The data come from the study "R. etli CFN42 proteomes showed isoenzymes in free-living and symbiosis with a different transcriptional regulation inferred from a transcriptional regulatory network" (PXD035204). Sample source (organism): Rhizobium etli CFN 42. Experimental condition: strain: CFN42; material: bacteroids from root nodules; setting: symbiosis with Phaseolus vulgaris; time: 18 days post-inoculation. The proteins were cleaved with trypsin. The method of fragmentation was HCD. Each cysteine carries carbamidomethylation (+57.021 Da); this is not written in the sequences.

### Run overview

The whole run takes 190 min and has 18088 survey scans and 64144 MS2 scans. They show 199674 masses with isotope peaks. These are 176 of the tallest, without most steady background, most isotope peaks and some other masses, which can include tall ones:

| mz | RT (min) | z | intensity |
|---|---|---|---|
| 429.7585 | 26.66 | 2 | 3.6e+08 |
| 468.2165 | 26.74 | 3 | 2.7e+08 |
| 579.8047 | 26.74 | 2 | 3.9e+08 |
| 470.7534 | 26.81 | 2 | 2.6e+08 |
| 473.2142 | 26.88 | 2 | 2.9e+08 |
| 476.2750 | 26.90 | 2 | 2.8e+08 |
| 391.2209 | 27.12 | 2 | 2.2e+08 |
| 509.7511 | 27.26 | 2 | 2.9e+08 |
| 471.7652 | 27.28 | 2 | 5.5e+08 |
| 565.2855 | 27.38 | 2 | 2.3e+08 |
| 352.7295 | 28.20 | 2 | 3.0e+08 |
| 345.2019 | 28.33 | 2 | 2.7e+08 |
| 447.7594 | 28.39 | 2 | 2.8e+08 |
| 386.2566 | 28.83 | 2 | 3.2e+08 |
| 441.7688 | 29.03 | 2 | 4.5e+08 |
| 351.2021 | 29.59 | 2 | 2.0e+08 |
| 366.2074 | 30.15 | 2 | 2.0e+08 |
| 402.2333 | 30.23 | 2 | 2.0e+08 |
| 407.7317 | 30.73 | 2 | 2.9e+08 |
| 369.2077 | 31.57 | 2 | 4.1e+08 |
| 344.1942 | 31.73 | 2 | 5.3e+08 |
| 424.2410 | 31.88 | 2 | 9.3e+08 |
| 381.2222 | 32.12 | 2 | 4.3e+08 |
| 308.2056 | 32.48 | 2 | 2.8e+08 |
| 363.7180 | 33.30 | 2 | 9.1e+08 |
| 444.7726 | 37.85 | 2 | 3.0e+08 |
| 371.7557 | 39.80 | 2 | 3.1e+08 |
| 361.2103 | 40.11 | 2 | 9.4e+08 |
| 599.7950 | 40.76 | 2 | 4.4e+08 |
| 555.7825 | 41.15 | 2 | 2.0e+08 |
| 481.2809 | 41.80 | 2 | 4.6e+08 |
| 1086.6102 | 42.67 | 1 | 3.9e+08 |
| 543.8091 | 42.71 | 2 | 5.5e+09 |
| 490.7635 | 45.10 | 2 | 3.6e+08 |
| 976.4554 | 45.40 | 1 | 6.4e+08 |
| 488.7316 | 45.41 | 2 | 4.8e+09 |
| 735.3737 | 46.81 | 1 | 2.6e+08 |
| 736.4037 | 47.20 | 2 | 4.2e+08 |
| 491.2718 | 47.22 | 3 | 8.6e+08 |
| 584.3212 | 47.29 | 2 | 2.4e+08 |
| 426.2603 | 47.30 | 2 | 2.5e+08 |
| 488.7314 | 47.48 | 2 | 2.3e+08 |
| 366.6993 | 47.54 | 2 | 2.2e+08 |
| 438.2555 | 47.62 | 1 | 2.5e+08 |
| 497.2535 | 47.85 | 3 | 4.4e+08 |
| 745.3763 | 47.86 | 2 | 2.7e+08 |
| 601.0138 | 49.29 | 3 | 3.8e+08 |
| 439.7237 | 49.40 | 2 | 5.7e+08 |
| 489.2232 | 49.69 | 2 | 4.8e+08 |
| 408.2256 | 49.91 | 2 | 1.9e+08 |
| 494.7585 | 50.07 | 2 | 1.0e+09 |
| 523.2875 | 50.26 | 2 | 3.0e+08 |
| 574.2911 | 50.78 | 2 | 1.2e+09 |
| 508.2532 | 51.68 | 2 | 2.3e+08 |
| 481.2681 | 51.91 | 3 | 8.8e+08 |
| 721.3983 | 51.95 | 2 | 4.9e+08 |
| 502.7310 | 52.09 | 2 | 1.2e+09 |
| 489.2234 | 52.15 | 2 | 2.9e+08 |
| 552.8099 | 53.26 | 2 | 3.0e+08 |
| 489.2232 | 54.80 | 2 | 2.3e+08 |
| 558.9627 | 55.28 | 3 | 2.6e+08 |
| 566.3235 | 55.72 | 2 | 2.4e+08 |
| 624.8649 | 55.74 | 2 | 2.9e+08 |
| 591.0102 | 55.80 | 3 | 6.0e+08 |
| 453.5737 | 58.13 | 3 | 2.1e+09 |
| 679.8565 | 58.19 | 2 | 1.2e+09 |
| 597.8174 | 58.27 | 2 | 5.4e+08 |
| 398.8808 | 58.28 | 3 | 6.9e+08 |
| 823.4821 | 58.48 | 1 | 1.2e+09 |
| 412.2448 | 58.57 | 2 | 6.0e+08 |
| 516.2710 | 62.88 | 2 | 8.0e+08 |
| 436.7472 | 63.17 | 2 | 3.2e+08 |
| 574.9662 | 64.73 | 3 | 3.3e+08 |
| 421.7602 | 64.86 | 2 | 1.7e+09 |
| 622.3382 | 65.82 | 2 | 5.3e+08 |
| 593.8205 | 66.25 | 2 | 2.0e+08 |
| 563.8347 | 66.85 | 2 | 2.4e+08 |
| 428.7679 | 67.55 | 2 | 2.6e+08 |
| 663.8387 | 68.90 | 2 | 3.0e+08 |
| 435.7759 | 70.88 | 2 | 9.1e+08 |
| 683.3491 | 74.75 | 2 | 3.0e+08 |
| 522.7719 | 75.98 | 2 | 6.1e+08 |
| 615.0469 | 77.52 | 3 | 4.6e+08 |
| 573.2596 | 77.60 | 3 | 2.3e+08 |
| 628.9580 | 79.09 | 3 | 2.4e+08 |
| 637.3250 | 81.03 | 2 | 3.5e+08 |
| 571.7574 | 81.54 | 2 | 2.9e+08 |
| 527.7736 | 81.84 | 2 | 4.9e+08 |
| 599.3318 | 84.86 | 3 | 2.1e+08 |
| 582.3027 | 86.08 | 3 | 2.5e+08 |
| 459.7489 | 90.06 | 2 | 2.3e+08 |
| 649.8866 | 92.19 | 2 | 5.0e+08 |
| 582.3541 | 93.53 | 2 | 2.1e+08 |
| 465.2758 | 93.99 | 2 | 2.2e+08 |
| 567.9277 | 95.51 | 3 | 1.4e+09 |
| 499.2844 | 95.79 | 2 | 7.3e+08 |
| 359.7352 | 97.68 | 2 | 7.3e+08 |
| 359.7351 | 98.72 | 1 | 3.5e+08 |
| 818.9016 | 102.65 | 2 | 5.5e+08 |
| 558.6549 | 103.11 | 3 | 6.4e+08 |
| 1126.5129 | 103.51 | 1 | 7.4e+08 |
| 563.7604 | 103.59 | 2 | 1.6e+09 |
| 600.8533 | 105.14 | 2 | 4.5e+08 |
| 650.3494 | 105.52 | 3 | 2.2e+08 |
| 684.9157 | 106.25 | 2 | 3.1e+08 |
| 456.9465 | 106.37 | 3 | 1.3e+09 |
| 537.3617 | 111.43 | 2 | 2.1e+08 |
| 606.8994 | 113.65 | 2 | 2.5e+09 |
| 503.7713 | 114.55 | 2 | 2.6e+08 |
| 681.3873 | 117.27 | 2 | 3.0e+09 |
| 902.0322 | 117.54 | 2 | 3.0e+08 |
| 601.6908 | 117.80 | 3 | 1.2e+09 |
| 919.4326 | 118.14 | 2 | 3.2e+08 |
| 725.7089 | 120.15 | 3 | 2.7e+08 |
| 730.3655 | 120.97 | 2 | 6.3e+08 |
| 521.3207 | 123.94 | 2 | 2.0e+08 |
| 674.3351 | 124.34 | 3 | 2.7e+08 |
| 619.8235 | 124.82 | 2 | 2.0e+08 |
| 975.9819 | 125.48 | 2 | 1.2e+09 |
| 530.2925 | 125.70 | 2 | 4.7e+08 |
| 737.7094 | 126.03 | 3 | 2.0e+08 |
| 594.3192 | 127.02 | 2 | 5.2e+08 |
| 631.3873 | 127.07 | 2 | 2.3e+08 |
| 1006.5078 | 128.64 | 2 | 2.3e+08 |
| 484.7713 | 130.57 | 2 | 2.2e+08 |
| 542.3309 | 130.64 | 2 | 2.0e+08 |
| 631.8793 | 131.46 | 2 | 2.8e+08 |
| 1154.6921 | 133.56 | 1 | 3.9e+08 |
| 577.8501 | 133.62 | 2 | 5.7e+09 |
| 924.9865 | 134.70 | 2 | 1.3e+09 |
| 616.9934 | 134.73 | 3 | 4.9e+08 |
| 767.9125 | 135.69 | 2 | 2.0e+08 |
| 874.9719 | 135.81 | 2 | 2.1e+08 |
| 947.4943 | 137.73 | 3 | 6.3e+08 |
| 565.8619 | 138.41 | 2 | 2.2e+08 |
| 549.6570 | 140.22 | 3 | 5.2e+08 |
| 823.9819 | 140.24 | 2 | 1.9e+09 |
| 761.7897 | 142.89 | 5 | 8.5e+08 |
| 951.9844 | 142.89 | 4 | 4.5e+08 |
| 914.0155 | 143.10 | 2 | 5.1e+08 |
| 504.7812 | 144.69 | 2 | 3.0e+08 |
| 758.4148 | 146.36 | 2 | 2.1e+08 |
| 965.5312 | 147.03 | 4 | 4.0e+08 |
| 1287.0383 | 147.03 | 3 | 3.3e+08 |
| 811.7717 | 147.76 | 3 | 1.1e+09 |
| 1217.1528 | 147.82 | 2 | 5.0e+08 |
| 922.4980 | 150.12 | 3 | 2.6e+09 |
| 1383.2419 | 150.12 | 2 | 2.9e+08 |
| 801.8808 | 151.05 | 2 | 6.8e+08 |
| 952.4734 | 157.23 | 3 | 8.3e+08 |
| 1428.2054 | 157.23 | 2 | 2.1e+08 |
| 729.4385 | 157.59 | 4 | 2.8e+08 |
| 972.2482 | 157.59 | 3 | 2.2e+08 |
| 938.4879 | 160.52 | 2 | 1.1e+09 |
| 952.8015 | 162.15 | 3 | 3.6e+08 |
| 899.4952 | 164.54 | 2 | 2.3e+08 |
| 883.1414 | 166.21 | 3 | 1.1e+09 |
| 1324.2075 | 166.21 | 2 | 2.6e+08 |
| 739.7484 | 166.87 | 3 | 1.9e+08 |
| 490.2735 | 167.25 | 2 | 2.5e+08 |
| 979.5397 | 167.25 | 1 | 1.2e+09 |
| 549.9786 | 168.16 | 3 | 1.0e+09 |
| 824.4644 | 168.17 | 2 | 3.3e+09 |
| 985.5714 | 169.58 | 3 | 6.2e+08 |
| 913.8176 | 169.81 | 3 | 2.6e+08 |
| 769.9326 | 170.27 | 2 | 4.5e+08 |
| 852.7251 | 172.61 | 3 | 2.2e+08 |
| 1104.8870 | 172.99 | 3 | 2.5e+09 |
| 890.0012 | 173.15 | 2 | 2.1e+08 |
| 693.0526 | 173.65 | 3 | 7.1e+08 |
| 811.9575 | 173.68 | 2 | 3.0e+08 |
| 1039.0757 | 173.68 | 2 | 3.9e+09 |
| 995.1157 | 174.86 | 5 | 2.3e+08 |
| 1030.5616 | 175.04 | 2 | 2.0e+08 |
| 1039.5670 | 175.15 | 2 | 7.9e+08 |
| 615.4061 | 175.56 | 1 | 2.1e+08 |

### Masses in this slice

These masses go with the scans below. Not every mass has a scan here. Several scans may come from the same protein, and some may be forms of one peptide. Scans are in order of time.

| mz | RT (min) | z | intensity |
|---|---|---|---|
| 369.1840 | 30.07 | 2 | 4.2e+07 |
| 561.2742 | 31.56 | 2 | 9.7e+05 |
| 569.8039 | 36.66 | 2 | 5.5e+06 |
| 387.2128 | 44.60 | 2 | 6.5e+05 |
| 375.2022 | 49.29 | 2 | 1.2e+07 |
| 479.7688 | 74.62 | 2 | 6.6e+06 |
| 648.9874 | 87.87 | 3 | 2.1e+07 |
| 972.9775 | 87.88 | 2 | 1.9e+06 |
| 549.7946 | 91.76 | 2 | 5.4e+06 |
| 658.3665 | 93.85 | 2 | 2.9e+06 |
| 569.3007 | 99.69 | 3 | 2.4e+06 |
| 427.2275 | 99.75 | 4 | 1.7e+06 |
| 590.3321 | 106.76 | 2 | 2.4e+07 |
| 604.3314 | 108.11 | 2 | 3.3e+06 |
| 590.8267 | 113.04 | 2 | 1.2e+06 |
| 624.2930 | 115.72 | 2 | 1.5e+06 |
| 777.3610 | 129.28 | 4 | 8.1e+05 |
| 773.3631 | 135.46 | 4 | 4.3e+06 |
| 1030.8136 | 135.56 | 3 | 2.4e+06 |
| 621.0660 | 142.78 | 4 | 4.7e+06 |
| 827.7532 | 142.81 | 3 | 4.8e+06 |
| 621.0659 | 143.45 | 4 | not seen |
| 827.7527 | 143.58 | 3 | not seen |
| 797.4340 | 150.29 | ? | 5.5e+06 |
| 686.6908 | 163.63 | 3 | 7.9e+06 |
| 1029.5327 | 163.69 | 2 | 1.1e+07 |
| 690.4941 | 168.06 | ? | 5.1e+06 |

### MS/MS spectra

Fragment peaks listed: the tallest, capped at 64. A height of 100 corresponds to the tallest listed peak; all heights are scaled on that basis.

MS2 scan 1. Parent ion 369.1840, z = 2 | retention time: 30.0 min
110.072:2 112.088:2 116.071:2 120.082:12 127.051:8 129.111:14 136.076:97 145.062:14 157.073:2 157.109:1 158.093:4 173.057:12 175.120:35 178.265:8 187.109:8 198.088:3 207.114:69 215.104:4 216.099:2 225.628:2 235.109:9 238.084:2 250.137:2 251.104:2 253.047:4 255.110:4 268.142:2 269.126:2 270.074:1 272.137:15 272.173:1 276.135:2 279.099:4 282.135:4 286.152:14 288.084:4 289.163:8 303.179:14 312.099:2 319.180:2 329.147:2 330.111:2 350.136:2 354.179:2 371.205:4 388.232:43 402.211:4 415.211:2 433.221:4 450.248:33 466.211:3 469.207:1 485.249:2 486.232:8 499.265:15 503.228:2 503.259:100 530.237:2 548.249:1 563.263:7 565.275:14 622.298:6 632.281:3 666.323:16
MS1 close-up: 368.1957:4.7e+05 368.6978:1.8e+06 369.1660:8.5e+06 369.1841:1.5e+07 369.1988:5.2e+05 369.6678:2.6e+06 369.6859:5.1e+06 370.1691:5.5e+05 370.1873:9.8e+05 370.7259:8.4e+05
Best hit: none found

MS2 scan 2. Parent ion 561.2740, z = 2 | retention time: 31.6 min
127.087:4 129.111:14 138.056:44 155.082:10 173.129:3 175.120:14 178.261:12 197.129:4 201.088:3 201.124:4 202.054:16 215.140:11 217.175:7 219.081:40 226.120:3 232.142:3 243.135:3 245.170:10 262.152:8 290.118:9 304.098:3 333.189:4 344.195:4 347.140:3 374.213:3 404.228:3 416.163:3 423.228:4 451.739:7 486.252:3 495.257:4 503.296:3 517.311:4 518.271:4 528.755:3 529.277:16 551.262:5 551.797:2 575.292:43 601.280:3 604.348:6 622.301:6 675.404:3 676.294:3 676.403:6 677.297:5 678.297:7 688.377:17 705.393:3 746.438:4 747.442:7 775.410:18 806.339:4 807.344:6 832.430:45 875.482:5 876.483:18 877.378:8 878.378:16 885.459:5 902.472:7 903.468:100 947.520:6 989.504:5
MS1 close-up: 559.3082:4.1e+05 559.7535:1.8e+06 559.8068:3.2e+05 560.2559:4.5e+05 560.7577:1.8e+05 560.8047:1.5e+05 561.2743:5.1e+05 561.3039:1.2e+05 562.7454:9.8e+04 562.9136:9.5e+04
Best hit: AM[+15.9949]AGSIGNASAR (prob. 0.99)
From: Probable septum site-determining protein MinC (minC, Q2JZU2)
Fragment matches: 155.08 = b2-CH4SO; 173.13 = internal SI-CO; 175.12 = y1; 201.12 = internal SI; 219.08 = b2; 226.12 = b3-CH4SO; 290.12 = b3; 333.19 = y3; 347.14 = b4; 404.23 = y4; 416.16 = b5-H2O; 518.27 = y5; 529.28 = precursor-CH4SO^2; 575.29 = y6; 688.38 = y7; 775.41 = y8; 832.43 = y9; 885.46 = y10-H2O; 903.47 = y10

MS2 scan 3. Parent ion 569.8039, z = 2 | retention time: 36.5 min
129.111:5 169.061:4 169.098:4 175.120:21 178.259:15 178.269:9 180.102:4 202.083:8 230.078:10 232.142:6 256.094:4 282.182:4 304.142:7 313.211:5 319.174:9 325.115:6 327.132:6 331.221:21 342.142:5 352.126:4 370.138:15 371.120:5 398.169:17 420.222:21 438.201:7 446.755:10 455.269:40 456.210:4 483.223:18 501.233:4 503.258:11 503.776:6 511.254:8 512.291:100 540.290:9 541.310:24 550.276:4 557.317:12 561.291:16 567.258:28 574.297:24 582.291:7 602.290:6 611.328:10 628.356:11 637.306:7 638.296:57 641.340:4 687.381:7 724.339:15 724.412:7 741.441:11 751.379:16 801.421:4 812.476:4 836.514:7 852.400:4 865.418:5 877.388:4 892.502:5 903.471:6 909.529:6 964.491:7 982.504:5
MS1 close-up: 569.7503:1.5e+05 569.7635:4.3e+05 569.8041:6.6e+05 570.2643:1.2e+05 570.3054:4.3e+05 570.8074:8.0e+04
Best hit: DNPALAPERR (prob. 0.99)
From: Alpha-glucosidase protein (aglA, Q2KCC1)
Fragment matches: 169.10 = internal PA; 175.12 = y1; 202.08 = a2; 230.08 = b2; 282.18 = internal PAL; 313.21 = y2-H2O; 327.13 = b3; 331.22 = y2; 398.17 = b4; 446.76 = y8-NH3^2; 455.27 = y8^2; 503.78 = y9-NH3^2; 511.25 = b5; 512.29 = y9^2; 540.29 = y4-NH3; 557.32 = y4; 561.29 = precursor-NH3^2; 582.29 = b6; 611.33 = y5-NH3; 628.36 = y5; 724.41 = y6-NH3; 741.44 = y6; 812.48 = y7; 892.50 = y8-NH3; 909.53 = y8; 964.49 = b9
Likely interfering peptide: EGSNLAM[+15.9949]TSGR, charge 2, m/z 569.76; its peaks: 232.14 = y2; 319.17 = y3; 420.22 = y4; 501.23 = b5; 567.26 = y5; 638.30 = y6; 751.38 = y7; 865.42 = y8

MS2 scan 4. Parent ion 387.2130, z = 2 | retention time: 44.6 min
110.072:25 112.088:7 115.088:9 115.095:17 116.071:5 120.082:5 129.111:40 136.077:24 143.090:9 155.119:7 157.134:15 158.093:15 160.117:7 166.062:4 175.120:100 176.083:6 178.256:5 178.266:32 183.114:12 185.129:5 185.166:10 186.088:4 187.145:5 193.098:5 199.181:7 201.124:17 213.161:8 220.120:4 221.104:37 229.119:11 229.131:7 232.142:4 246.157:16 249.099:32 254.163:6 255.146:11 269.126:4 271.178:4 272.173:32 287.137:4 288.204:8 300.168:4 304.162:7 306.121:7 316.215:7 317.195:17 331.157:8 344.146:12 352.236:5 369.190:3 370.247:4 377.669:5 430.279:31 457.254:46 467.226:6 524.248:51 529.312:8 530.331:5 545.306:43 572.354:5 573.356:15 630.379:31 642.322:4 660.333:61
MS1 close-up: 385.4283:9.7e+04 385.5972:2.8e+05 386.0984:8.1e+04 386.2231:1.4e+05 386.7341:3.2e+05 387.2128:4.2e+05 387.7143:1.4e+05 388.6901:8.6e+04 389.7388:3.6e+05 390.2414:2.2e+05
Best hit: LDDIAAR (prob. 0.50); alternatively LDDLAAR (prob. 0.50)
The I/L forms fit the peaks equally well.
From: Probable septum site-determining protein MinC (minC, Q2JZU2)
Fragment matches for the first candidate: 112.09 = immonium R-NH3; 158.09 = y1-NH3; 175.12 = y1; 201.12 = a2; 229.12 = b2; 229.13 = y2-NH3; 246.16 = y2; 300.17 = y3-NH3; 317.20 = y3; 344.15 = b3; 430.28 = y4; 545.31 = y5; 642.32 = y6-H2O; 660.33 = y6

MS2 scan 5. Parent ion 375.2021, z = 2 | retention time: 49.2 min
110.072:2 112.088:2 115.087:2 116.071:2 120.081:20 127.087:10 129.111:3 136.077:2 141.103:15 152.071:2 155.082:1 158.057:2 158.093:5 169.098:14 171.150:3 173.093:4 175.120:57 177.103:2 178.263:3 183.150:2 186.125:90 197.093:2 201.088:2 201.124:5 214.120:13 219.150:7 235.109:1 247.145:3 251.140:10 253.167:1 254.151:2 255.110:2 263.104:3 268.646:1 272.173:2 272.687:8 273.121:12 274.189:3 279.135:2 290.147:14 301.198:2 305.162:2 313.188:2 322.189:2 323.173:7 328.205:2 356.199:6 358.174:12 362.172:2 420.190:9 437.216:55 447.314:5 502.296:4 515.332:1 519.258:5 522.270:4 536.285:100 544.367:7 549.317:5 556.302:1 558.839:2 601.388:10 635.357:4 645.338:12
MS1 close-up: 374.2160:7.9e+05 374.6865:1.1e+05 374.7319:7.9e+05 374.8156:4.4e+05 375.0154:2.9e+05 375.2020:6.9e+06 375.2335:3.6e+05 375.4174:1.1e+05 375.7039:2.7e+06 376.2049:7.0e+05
Best hit: no peptide assigned

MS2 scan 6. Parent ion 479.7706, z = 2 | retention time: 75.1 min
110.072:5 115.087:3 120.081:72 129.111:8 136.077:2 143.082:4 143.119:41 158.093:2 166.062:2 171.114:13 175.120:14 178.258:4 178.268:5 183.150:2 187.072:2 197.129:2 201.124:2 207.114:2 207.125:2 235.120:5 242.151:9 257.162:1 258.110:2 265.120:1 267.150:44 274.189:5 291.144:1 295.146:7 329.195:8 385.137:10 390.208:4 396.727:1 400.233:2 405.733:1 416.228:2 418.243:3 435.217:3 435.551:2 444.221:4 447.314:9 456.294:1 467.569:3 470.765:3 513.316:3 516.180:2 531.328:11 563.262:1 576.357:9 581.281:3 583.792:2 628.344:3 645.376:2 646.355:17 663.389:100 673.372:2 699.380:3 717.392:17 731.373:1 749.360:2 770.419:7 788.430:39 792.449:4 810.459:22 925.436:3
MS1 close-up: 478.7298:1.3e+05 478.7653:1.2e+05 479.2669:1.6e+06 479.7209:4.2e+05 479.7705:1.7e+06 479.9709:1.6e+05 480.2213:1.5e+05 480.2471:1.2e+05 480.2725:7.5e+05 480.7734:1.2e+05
Best hit: IGAAGTIEAR (prob. 0.25); alternatively IAGAGTIEAR (prob. 0.05)
The order of two neighbouring residues is in doubt.
Fragment matches for the first candidate: 143.12 = a2; 158.09 = y1-NH3; 171.11 = b2; 175.12 = y1; 242.15 = b3; 470.77 = precursor-H2O^2; 628.34 = y6-H2O; 646.36 = y6; 699.38 = y7-H2O; 717.39 = y7; 770.42 = y8-H2O; 788.43 = y8

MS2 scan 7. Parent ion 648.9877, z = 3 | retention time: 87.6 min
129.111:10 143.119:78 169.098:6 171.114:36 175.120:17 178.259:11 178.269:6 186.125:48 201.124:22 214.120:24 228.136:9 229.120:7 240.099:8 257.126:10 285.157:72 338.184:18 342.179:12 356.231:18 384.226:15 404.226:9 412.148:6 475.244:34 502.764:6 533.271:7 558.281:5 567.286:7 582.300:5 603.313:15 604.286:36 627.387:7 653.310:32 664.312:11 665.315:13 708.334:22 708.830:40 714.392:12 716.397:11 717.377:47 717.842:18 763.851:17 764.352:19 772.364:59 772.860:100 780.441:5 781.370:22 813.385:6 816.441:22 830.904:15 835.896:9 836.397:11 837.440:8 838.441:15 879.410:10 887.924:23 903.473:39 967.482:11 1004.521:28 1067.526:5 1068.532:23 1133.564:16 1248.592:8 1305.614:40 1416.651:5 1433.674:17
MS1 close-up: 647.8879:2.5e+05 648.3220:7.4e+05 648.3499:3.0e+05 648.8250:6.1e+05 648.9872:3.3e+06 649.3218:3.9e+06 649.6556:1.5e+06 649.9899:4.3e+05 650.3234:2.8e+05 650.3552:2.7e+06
Best hit: AVNVQQGDETSVLEHYR (prob. 0.99)
From: Alpha-glucosidase protein (aglA, Q2KCC1)
Fragment matches: 143.12 = a2; 171.11 = b2; 175.12 = y1; 186.13 = internal VN-CO; 214.12 = internal VN; 228.14 = internal VQ; 257.13 = internal QQ; 285.16 = b3; 338.18 = y2; 342.18 = internal NVQ; 356.23 = a4; 384.23 = b4; 475.24 = y3; 502.76 = y8^2; 558.28 = y9-H2O^2; 567.29 = y9^2; 604.29 = y4; 653.31 = y11^2; 708.33 = y12-H2O^2; 708.83 = y12-NH3^2; 717.38 = y5; 772.36 = y13-H2O^2; 772.86 = y13-NH3^2; 781.37 = y13^2; 816.44 = y6; 830.90 = y14^2; 879.41 = y15-NH3^2; 887.92 = y15^2; 903.47 = y7; 1004.52 = y8; 1133.56 = y9; 1248.59 = y10; 1305.61 = y11; 1416.65 = y12-NH3; 1433.67 = y12

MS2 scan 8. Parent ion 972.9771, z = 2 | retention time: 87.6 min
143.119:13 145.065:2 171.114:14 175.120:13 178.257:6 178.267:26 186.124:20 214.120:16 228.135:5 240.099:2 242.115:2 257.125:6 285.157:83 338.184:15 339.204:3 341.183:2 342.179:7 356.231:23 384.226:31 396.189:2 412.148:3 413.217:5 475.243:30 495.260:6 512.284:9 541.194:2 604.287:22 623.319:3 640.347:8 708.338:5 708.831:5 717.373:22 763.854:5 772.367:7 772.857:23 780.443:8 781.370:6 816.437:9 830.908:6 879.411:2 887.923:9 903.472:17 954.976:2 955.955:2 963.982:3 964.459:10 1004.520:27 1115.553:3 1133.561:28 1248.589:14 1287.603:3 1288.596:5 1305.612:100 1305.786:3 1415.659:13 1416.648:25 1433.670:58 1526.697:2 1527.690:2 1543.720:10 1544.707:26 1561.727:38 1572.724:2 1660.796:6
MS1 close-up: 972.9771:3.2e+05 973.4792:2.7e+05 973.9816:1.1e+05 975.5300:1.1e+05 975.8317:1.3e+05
Same neutral mass as scan 7, in a different charge state and at about the same time. Recurring here: scan 7's y8, y9, y10, y11, y12, y13^2, y14^2 and y15^2.
Best hit: AVNVQQGDETSVLEHYR (prob. 0.99)
From: Alpha-glucosidase protein (aglA, Q2KCC1)
Fragment matches: 143.12 = a2; 171.11 = b2; 175.12 = y1; 186.12 = internal VN-CO; 214.12 = internal VN; 228.14 = internal VQ; 257.13 = internal QQ; 285.16 = b3; 338.18 = y2; 342.18 = internal NVQ; 356.23 = a4; 384.23 = b4; 413.22 = internal VQQG; 475.24 = y3; 495.26 = b5-NH3; 512.28 = b5; 604.29 = y4; 623.32 = b6-NH3; 640.35 = b6; 708.34 = y12-H2O^2; 708.83 = y12-NH3^2; 717.37 = y5; 772.37 = y13-H2O^2; 772.86 = y13-NH3^2; 781.37 = y13^2; 816.44 = y6; 830.91 = y14^2; 879.41 = y15-NH3^2; 887.92 = y15^2; 903.47 = y7; 963.98 = precursor-H2O^2; 964.46 = precursor-NH3^2; 1004.52 = y8; 1115.55 = y9-H2O; 1133.56 = y9; 1248.59 = y10; 1287.60 = y11-H2O; 1288.60 = y11-NH3; 1305.61 = y11; 1415.66 = y12-H2O; 1416.65 = y12-NH3; 1433.67 = y12; 1543.72 = y13-H2O; 1544.71 = y13-NH3; 1561.73 = y13; 1660.80 = y14

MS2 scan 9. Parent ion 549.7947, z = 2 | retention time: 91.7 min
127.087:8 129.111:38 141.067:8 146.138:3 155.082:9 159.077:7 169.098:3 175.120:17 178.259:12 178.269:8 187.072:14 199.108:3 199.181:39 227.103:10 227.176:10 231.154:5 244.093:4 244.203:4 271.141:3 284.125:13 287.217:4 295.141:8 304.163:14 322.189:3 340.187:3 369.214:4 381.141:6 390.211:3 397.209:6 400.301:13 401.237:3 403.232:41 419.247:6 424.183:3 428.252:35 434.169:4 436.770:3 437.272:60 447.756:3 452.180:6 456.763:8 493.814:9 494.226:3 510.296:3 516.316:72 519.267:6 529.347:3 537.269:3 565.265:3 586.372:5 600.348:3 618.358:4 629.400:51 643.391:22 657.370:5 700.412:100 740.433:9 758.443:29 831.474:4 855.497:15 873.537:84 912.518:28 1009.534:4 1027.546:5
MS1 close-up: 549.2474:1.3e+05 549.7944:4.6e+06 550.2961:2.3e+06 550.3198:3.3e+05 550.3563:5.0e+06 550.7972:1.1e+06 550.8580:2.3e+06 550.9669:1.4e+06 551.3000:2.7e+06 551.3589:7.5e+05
Best hit: ADGPELLVER (prob. 0.99)
From: Hypothetical conserved protein (RHE_CH02234, Q2K822)
Fragment matches: 127.09 = internal GP-CO; 155.08 = internal GP; 159.08 = a2; 175.12 = y1; 187.07 = b2; 199.11 = internal PE-CO; 199.18 = internal LL-CO; 227.10 = internal PE; 227.18 = internal LL; 244.09 = b3; 284.13 = internal GPE; 304.16 = y2; 340.19 = internal PEL; 397.21 = internal GPEL; 403.23 = y3; 419.25 = y7-H2O^2; 428.25 = y7^2; 447.76 = y8-H2O^2; 452.18 = b5-H2O; 456.76 = y8^2; 516.32 = y4; 565.27 = b6-H2O; 629.40 = y5; 740.43 = y6-H2O; 758.44 = y6; 855.50 = y7; 912.52 = y8; 1009.53 = y9-H2O; 1027.55 = y9

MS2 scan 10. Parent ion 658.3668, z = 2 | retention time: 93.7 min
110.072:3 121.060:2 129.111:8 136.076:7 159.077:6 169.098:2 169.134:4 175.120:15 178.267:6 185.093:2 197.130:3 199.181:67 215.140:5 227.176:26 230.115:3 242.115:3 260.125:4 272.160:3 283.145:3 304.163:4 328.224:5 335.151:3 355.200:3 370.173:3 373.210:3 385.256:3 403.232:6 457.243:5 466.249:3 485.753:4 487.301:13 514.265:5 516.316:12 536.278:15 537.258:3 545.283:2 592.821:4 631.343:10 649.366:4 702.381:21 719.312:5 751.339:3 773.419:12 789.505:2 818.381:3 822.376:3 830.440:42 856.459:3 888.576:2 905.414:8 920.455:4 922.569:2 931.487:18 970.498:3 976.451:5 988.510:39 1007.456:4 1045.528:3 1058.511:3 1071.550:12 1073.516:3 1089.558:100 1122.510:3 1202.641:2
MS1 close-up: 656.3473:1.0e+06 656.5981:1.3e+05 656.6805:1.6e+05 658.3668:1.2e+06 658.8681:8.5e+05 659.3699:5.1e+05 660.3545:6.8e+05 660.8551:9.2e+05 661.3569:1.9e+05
Best hit: LITGTGAADIVER (prob. 0.99)
From: Peptidase protein (Caspase-1 like protein) (RHE_CH01969, Q2K8T2)
Fragment matches: 159.08 = internal TG; 175.12 = y1; 197.13 = internal IT-H2O; 199.18 = a2; 215.14 = internal IT; 227.18 = b2; 230.12 = internal TGA; 242.12 = internal TGT-H2O; 260.13 = internal TGT; 272.16 = internal ITG; 304.16 = y2; 328.22 = b3; 373.21 = internal ITGT; 403.23 = y3; 457.24 = y9-H2O^2; 466.25 = y9^2; 485.75 = y10-H2O^2; 516.32 = y4; 536.28 = y11-H2O^2; 545.28 = y11^2; 592.82 = y12-H2O^2; 631.34 = y5; 649.37 = precursor-H2O^2; 702.38 = y6; 773.42 = y7; 830.44 = y8; 931.49 = y9; 970.50 = y10-H2O; 988.51 = y10; 1071.55 = y11-H2O; 1089.56 = y11; 1202.64 = y12

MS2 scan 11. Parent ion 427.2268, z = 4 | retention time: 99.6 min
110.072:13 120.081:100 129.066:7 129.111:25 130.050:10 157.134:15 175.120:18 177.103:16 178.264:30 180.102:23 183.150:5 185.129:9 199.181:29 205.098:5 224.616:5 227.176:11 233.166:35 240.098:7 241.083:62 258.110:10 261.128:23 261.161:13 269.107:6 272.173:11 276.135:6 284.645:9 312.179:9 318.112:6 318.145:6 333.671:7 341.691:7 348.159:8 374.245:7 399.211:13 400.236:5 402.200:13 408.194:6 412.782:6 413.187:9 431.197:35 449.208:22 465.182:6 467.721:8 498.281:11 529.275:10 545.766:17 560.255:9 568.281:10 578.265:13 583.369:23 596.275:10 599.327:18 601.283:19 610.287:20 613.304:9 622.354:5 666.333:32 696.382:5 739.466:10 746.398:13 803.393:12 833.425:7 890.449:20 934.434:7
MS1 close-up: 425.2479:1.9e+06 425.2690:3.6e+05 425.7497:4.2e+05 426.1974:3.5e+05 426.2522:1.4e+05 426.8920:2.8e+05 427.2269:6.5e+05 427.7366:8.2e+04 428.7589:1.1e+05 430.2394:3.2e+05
Best hit: FILIEGVMHHEQPR (prob. 0.99)
From: Hypothetical conserved protein (RHE_CH02234, Q2K822)
Fragment matches: 110.07 = immonium H; 120.08 = immonium F; 175.12 = y1; 233.17 = a2; 261.16 = b2; 272.17 = y2; 333.67 = y5^2; 374.25 = b3; 400.24 = y3; 402.20 = y6^2; 467.72 = y7^2; 529.28 = y4; 545.77 = y9^2; 601.28 = y10-H2O^2; 610.29 = y10^2; 666.33 = y5; 803.39 = y6; 934.43 = y7
Likely interfering peptide: LAGFGSFTVSHR, charge 3, m/z 426.89; its peaks: 185.13 = b2; 312.18 = y2; 399.21 = y3; 498.28 = y4; 599.33 = y5; 746.40 = y6; 833.43 = y7; 890.45 = y8

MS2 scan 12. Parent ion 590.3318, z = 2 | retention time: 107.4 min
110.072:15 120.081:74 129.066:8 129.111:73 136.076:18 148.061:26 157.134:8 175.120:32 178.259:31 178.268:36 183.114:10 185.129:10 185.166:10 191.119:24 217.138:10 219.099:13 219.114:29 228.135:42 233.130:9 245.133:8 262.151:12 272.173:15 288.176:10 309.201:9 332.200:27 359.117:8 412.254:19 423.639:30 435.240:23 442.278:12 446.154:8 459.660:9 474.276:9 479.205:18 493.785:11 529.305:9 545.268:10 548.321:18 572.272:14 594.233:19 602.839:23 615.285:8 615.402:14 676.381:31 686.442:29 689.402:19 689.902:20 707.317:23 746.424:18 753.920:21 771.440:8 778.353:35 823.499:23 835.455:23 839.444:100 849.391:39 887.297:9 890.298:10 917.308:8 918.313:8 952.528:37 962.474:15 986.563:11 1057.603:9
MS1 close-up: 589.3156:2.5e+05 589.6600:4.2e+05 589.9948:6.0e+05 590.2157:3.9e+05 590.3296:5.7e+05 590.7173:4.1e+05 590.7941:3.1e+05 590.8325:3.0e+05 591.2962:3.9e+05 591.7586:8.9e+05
Best hit: GAVIYQIYPR (prob. 0.99)
From: Alpha-glucosidase protein (aglA, Q2KCC1)
Fragment matches: 129.07 = b2; 136.08 = immonium Y; 175.12 = y1; 228.14 = b3; 272.17 = y2; 435.24 = y3; 548.32 = y4; 676.38 = y5; 839.44 = y6; 952.53 = y7

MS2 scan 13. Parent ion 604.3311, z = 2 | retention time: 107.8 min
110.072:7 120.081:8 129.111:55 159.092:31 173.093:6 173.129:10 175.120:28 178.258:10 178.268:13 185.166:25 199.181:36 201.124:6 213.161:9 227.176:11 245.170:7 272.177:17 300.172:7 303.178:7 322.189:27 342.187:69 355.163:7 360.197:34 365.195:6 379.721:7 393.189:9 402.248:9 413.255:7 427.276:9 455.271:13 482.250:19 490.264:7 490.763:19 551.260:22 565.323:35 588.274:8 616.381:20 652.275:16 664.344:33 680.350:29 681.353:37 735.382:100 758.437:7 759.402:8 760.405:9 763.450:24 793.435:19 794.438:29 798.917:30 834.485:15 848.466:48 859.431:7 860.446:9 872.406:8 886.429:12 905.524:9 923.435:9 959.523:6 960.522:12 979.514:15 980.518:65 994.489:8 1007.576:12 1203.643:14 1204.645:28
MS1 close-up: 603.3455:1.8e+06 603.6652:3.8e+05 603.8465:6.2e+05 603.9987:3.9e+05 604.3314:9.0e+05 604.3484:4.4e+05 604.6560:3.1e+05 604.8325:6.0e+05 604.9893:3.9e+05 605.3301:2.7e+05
Best hit: EATAAFGVTLAR as its M+1 isotope (prob. 0.85)
From: Hypothetical conserved protein (RHE_CH02234, Q2K822)
Fragment matches: 120.08 = immonium F; 173.09 = a2; 175.12 = y1; 355.16 = b4-H2O; 616.38 = y6; 763.45 = y7; 834.49 = y8; 905.52 = y9

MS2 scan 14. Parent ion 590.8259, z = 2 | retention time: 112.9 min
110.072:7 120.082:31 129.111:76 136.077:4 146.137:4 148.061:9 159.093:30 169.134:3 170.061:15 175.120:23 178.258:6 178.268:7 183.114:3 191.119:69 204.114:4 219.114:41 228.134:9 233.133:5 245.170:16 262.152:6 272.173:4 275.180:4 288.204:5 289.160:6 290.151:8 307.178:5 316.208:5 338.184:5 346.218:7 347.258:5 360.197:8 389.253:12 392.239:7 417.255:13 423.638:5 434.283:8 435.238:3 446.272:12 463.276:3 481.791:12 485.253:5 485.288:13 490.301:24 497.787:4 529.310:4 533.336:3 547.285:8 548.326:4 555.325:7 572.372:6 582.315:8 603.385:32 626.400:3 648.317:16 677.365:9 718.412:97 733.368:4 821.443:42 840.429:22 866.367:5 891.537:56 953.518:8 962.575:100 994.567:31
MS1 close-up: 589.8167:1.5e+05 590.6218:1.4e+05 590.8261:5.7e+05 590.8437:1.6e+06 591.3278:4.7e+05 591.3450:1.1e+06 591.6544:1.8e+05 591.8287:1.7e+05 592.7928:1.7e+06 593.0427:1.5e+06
Against scan 12, this peptide measures about 0.99 Da heavier. The peaks in common include scan 12's b3, y1, y2, y3 and y4. Shifted by that mass: that scan's y5 to 677.37, y6 to 840.43, y7 to 953.52.
Best hit: GAVIYQ[+0.9840]IYPR (prob. 0.80)
From: Alpha-glucosidase protein (aglA, Q2KCC1), if the peptide is right
Fragment matches: 136.08 = immonium Y; 175.12 = y1; 228.13 = b3; 272.17 = y2; 435.24 = y3; 548.33 = y4; 582.32 = precursor-NH3^2; 677.37 = y5; 840.43 = y6; 953.52 = y7

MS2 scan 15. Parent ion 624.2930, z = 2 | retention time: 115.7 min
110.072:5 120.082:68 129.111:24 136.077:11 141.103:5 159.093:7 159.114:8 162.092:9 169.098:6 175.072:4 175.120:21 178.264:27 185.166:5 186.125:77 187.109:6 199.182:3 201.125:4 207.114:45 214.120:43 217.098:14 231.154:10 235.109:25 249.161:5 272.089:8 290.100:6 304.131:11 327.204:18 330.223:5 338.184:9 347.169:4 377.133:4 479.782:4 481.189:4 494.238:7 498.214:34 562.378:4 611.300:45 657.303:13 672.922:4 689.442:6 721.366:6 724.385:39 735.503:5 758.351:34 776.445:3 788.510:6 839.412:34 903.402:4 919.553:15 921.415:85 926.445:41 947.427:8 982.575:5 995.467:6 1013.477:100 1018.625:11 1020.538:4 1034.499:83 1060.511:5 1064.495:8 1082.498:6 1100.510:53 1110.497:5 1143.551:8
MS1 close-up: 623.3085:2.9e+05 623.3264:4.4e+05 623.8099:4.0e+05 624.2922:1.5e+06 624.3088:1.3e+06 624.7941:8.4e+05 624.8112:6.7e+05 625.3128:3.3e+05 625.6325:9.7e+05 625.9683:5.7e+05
Best hit: FSSSDLLCYR (prob. 0.99)
From: Hypothetical conserved protein (RHE_CH02234, Q2K822)
Fragment matches: 120.08 = immonium F; 136.08 = immonium Y; 175.07 = internal SS; 175.12 = y1; 207.11 = a2; 217.10 = b2-H2O; 235.11 = b2; 272.09 = internal SSD-H2O; 290.10 = internal SSD; 304.13 = b3-H2O; 338.18 = y2; 377.13 = internal SSSD; 481.19 = y3-NH3; 498.21 = y3; 611.30 = y4; 724.39 = y5; 839.41 = y6; 926.45 = y7; 995.47 = y8-H2O; 1013.48 = y8; 1082.50 = y9-H2O; 1100.51 = y9
Likely interfering peptide: NVIYTYFGDR, charge 2, m/z 624.31; its peaks: 214.12 = b2; 327.20 = b3; 347.17 = y3; 494.24 = y4; 657.30 = y5; 758.35 = y6; 921.42 = y7; 1034.50 = y8

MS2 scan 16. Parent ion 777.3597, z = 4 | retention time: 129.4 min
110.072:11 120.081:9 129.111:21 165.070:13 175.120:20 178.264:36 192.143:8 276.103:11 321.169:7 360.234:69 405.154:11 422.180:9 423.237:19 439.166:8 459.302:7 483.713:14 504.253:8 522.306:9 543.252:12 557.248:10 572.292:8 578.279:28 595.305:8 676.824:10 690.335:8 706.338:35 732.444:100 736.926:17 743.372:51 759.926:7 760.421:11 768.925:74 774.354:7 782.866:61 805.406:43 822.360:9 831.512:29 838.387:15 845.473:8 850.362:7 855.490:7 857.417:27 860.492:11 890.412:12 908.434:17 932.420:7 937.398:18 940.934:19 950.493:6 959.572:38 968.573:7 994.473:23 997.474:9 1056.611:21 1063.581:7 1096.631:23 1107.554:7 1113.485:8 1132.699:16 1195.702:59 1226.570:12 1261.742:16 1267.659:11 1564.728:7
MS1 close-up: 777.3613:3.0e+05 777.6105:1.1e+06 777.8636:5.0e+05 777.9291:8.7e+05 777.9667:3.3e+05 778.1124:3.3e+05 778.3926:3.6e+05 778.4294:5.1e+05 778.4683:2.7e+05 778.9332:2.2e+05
Best hit: M[+15.9949]QYYLHNFLTSQPDMNLHNPEVQDR (prob. 0.99)
From: Alpha-glucosidase protein (aglA, Q2KCC1)
Fragment matches: 110.07 = immonium H; 120.08 = immonium F; 175.12 = y1; 276.10 = b2; 439.17 = b3; 483.71 = b7^2; 557.25 = b8^2; 676.82 = y11^2; 743.37 = y6; 774.35 = y13-NH3^2; 782.87 = y13^2; 838.39 = y14-NH3^2; 857.42 = y7; 890.41 = y15^2; 932.42 = y16-NH3^2; 940.93 = y16^2; 994.47 = y8; 997.47 = y17^2; 1107.55 = y9; 1113.49 = b8; 1226.57 = b9; 1564.73 = y13

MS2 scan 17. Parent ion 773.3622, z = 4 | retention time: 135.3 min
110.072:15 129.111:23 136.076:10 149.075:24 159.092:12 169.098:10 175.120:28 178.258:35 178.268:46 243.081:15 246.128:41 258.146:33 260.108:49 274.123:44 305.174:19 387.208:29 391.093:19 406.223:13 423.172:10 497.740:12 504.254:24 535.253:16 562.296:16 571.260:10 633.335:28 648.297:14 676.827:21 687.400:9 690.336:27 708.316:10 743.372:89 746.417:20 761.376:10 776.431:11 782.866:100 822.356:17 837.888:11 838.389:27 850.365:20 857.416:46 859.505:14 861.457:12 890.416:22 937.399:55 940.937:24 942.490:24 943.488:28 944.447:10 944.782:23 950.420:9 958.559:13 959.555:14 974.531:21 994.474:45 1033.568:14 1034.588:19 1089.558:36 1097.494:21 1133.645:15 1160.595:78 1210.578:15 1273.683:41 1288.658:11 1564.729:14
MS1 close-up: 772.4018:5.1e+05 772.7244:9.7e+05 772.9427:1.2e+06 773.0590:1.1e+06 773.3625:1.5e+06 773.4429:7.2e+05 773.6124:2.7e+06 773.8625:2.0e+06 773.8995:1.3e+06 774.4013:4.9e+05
Against scan 16, the neutral mass is about 15.99 Da lighter. Shared peaks include scan 16's y6, y7, y8, y11^2, y13, y13^2, y15^2 and y16^2. Moved by the same mass: that scan's b2 to 260.11, b3 to 423.17, b8 to 1097.49, b9 to 1210.58.
Best hit: MQYYLHNFLTSQPDMNLHNPEVQDR (prob. 0.99)
From: Alpha-glucosidase protein (aglA, Q2KCC1)
Fragment matches: 110.07 = immonium H; 136.08 = immonium Y; 175.12 = y1; 243.08 = b2-NH3; 260.11 = b2; 423.17 = b3; 497.74 = y8^2; 571.26 = internal PDMNL; 676.83 = y11^2; 708.32 = internal PDMNLH; 743.37 = y6; 782.87 = y13^2; 837.89 = y14-H2O^2; 838.39 = y14-NH3^2; 857.42 = y7; 890.42 = y15^2; 940.94 = y16^2; 944.45 = y23^3; 944.78 = y23^3 13C; 950.42 = b7; 994.47 = y8; 1089.56 = y9-H2O; 1097.49 = b8; 1210.58 = b9; 1564.73 = y13

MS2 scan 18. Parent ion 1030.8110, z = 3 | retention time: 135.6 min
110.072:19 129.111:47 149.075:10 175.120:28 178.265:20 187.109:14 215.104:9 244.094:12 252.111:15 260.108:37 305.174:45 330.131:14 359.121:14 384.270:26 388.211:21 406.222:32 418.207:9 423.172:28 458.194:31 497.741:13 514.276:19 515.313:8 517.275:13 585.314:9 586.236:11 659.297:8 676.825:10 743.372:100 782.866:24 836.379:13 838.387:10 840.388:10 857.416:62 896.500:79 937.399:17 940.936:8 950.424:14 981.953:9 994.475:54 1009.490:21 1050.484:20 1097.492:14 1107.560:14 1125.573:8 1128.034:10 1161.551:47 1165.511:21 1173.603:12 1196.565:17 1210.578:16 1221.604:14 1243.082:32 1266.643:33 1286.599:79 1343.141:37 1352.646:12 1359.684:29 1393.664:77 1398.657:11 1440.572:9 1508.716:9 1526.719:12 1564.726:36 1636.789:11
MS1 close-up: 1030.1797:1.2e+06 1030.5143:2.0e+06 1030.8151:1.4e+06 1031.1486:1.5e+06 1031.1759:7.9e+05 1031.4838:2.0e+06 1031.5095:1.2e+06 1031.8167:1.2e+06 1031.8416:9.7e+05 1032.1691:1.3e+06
Same neutral mass as scan 17, at another charge and at about the same time. Shared peaks include that scan's y6, y7, y8, y8^2, y11^2, y13, y13^2 and y16^2.
Best hit: MQYYLHNFLTSQPDMNLHNPEVQDR (prob. 0.99)
From: Alpha-glucosidase protein (aglA, Q2KCC1)
Fragment matches: 110.07 = immonium H; 175.12 = y1; 244.09 = internal QD; 252.11 = internal HN; 260.11 = b2; 418.21 = y3; 423.17 = b3; 497.74 = y8^2; 517.28 = y4; 586.24 = b4; 676.83 = y11^2; 743.37 = y6; 782.87 = y13^2; 836.38 = b6; 838.39 = y14-NH3^2; 840.39 = y7-NH3; 857.42 = y7; 940.94 = y16^2; 950.42 = b7; 994.48 = y8; 1097.49 = b8; 1107.56 = y9; 1128.03 = y19^2; 1196.57 = y20^2; 1210.58 = b9; 1221.60 = y10; 1352.65 = y11; 1398.66 = b11; 1508.72 = b12-H2O; 1526.72 = b12; 1564.73 = y13

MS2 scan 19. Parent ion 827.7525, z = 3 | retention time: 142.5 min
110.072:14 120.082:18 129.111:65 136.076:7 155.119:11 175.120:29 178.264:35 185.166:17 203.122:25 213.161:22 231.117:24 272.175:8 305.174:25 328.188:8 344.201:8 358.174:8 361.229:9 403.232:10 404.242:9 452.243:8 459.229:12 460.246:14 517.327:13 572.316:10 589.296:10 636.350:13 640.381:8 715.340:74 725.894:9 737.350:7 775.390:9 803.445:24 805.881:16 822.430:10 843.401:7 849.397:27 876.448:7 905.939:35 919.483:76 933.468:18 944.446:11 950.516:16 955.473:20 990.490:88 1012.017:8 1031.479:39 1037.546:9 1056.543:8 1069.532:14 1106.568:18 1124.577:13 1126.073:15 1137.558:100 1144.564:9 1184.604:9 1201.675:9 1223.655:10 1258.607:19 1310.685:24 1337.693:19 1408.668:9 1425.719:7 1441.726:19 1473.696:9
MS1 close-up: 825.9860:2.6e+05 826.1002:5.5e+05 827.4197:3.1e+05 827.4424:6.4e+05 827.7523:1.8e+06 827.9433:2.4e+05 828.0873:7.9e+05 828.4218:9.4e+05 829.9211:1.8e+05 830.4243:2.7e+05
Best hit: VMIDLVISHSSDQHPWFVQSR (prob. 0.99)
From: Alpha-glucosidase protein (aglA, Q2KCC1)
Fragment matches: 110.07 = immonium H; 120.08 = immonium F; 175.12 = y1; 203.12 = a2; 231.12 = b2; 328.19 = internal DLV; 344.20 = b3; 459.23 = b4; 460.25 = y7^2; 572.32 = b5; 636.35 = y5; 737.35 = y12^2; 805.88 = y13^2; 822.43 = y6; 849.40 = y14^2; 905.94 = y15^2; 919.48 = y7; 955.47 = y16^2; 1012.02 = y17^2; 1056.54 = y8; 1069.53 = y18^2; 1126.07 = y19^2; 1184.60 = y9; 1425.72 = b13; 1473.70 = y12

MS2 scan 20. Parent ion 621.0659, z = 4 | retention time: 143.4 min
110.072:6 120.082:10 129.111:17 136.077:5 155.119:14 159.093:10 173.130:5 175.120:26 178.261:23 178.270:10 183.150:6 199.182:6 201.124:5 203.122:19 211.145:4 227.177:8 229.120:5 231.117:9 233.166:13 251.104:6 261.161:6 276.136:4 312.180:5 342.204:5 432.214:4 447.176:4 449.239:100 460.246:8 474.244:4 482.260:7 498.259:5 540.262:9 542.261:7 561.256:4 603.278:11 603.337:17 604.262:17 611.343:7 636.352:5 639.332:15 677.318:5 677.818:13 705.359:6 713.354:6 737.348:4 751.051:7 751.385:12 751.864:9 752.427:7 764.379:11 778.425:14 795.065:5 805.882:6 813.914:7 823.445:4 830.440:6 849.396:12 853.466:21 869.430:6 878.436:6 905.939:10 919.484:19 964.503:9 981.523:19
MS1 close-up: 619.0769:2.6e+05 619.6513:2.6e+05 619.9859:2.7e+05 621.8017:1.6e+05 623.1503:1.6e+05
The same neutral mass as scan 19, in a different charge state. Recurring here: scan 19's y1, y5, y7, y7^2, y12^2, y13^2, y14^2 and y15^2.
Best hit: VMIDLVISHSSDQHPWFVQSR (prob. 0.90)
From: Alpha-glucosidase protein (aglA, Q2KCC1)
Fragment matches: 110.07 = immonium H; 120.08 = immonium F; 159.09 = immonium W; 175.12 = y1; 203.12 = a2; 231.12 = b2; 342.20 = internal IDL; 460.25 = y7^2; 636.35 = y5; 713.35 = b13^2; 737.35 = y12^2; 751.05 = y19^3; 751.39 = y19^3 13C; 805.88 = y13^2; 849.40 = y14^2; 905.94 = y15^2; 919.48 = y7
Likely interfering peptide: IFQTLVAYMR, charge 2, m/z 621.34; its peaks: 261.16 = b2; 540.26 = y4; 639.33 = y5; 853.47 = y7; 981.52 = y8

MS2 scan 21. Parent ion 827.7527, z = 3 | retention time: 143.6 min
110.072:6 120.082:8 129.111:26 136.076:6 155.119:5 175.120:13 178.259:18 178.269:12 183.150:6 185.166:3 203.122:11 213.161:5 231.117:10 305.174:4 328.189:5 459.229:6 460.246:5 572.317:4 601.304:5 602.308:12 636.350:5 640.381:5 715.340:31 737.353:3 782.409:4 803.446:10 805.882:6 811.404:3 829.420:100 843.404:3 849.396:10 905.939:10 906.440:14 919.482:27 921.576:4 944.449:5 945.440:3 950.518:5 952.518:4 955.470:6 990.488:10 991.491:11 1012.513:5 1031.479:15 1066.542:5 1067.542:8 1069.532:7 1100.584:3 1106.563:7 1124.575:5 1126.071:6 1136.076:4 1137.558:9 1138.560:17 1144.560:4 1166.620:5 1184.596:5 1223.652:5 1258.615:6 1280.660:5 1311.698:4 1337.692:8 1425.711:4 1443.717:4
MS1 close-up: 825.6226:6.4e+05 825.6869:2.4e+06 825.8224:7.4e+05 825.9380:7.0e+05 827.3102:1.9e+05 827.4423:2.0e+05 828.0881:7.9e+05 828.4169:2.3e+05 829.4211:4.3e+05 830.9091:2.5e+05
The same precursor as scan 19. The peaks in common include scan 19's y9, y12^2, y13^2, y14^2, y15^2, y16^2, y18^2 and y19^2.
Best hit: VMIDLVISHSSDQHPWFVQSR (prob. 0.99)
From: Alpha-glucosidase protein (aglA, Q2KCC1)
Fragment matches: 110.07 = immonium H; 120.08 = immonium F; 175.12 = y1; 203.12 = a2; 231.12 = b2; 328.19 = internal DLV; 459.23 = b4; 460.25 = y7^2; 572.32 = b5; 636.35 = y5; 737.35 = y12^2; 805.88 = y13^2; 849.40 = y14^2; 905.94 = y15^2; 906.44 = y15^2 13C; 919.48 = y7; 955.47 = y16^2; 1069.53 = y18^2; 1126.07 = y19^2; 1184.60 = y9; 1425.71 = b13

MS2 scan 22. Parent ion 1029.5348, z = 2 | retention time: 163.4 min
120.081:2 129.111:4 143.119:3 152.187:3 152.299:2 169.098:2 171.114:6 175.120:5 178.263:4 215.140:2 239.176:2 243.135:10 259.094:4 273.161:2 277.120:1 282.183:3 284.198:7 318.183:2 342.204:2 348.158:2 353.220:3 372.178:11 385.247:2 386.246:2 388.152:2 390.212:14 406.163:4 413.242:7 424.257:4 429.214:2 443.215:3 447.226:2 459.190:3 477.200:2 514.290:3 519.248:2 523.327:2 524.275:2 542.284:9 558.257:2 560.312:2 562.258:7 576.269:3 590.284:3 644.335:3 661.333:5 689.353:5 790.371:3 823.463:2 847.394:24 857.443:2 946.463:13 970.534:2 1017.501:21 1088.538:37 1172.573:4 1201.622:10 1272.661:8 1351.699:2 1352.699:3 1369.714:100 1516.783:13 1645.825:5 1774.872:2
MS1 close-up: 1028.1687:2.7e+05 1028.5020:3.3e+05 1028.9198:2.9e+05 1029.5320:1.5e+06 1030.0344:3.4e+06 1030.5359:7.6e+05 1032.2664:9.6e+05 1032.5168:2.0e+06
Best hit: AVLEEFPAIAAVGEVGDSQR (prob. 0.99)
From: Alpha-glucosidase protein (aglA, Q2KCC1)
Fragment matches: 120.08 = immonium F; 143.12 = a2; 169.10 = internal PA; 171.11 = b2; 175.12 = y1; 215.14 = internal LE-CO; 243.14 = internal LE; 259.09 = internal EE; 277.12 = internal EF; 282.18 = internal PAI; 284.20 = b3; 342.20 = internal VLE; 353.22 = internal PAIA; 372.18 = internal LEE; 385.25 = a4; 388.15 = internal EEF-H2O; 390.21 = y3; 406.16 = internal EEF; 413.24 = b4; 424.26 = internal PAIAA; 514.29 = a5; 519.25 = internal LEEF; 523.33 = internal PAIAAV; 524.28 = b5-H2O; 542.28 = b5; 562.26 = y5; 661.33 = y6; 689.35 = b6; 790.37 = y7; 847.39 = y8; 857.44 = b8; 946.46 = y9; 970.53 = b9; 1017.50 = y10; 1088.54 = y11; 1201.62 = y12; 1272.66 = y13; 1351.70 = y14-H2O; 1352.70 = y14-NH3; 1369.71 = y14; 1516.78 = y15; 1645.83 = y16; 1774.87 = y17

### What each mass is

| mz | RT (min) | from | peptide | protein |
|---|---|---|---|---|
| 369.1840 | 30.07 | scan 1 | unlabelled | - |
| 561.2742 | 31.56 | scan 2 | AM[+15.9949]AGSIGNASAR | minC |
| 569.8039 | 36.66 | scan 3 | DNPALAPERR | aglA |
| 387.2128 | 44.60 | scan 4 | LDDIAAR (I or L uncertain) | minC |
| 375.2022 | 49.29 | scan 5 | unlabelled | - |
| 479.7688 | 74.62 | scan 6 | IGAAGTIEAR (only a guess) | - |
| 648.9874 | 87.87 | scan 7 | AVNVQQGDETSVLEHYR | aglA |
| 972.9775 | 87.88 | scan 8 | AVNVQQGDETSVLEHYR | aglA |
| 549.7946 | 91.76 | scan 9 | ADGPELLVER | Hypothetical conserved protein (Q2K822) |
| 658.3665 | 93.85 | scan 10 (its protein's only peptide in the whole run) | LITGTGAADIVER | Peptidase protein (Caspase-1 like protein) (Q2K8T2) (rests on one peptide) |
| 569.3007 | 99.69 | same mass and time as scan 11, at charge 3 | FILIEGVMHHEQPR | Hypothetical conserved protein (Q2K822) |
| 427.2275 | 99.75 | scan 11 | FILIEGVMHHEQPR | Hypothetical conserved protein (Q2K822) |
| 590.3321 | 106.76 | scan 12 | GAVIYQIYPR | aglA |
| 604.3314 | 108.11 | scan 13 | EATAAFGVTLAR as its M+1 isotope | Hypothetical conserved protein (Q2K822) |
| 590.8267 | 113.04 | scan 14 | GAVIYQ[+0.9840]IYPR (uncertain) | aglA, if the peptide is right |
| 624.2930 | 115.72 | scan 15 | FSSSDLLCYR | Hypothetical conserved protein (Q2K822) |
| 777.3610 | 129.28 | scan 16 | M[+15.9949]QYYLHNFLTSQPDMNLHNPEVQDR | aglA |
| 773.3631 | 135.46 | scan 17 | MQYYLHNFLTSQPDMNLHNPEVQDR | aglA |
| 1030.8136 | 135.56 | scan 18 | MQYYLHNFLTSQPDMNLHNPEVQDR | aglA |
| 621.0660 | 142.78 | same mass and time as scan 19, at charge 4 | VMIDLVISHSSDQHPWFVQSR | aglA |
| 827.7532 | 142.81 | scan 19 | VMIDLVISHSSDQHPWFVQSR | aglA |
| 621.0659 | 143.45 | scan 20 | VMIDLVISHSSDQHPWFVQSR | aglA |
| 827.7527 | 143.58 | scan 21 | VMIDLVISHSSDQHPWFVQSR | aglA |
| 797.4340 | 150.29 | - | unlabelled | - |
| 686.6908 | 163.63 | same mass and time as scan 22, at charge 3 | AVLEEFPAIAAVGEVGDSQR | aglA |
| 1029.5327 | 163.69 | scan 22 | AVLEEFPAIAAVGEVGDSQR | aglA |
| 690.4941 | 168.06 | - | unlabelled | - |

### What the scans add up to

- Scans 2 and 4: 2 peptides of Probable septum site-determining protein MinC (minC, Q2JZU2). These scans cover residues 36-42 and 183-194 of its 241 residues.
- Scans 3, 7, 8, 12, 16, 17, 18, 19, 20, 21 and 22: 6 peptides of Alpha-glucosidase protein (aglA, Q2KCC1). These scans cover residues 18-27, 105-125, 167-191, 223-232, 266-285 and 446-462 of its 550 residues. Scan 14 may belong here too.
- Scans 9, 11, 13 and 15: 4 peptides of Hypothetical conserved protein (RHE_CH02234, Q2K822). These scans cover residues 117-136 and 156-181 of its 261 residues.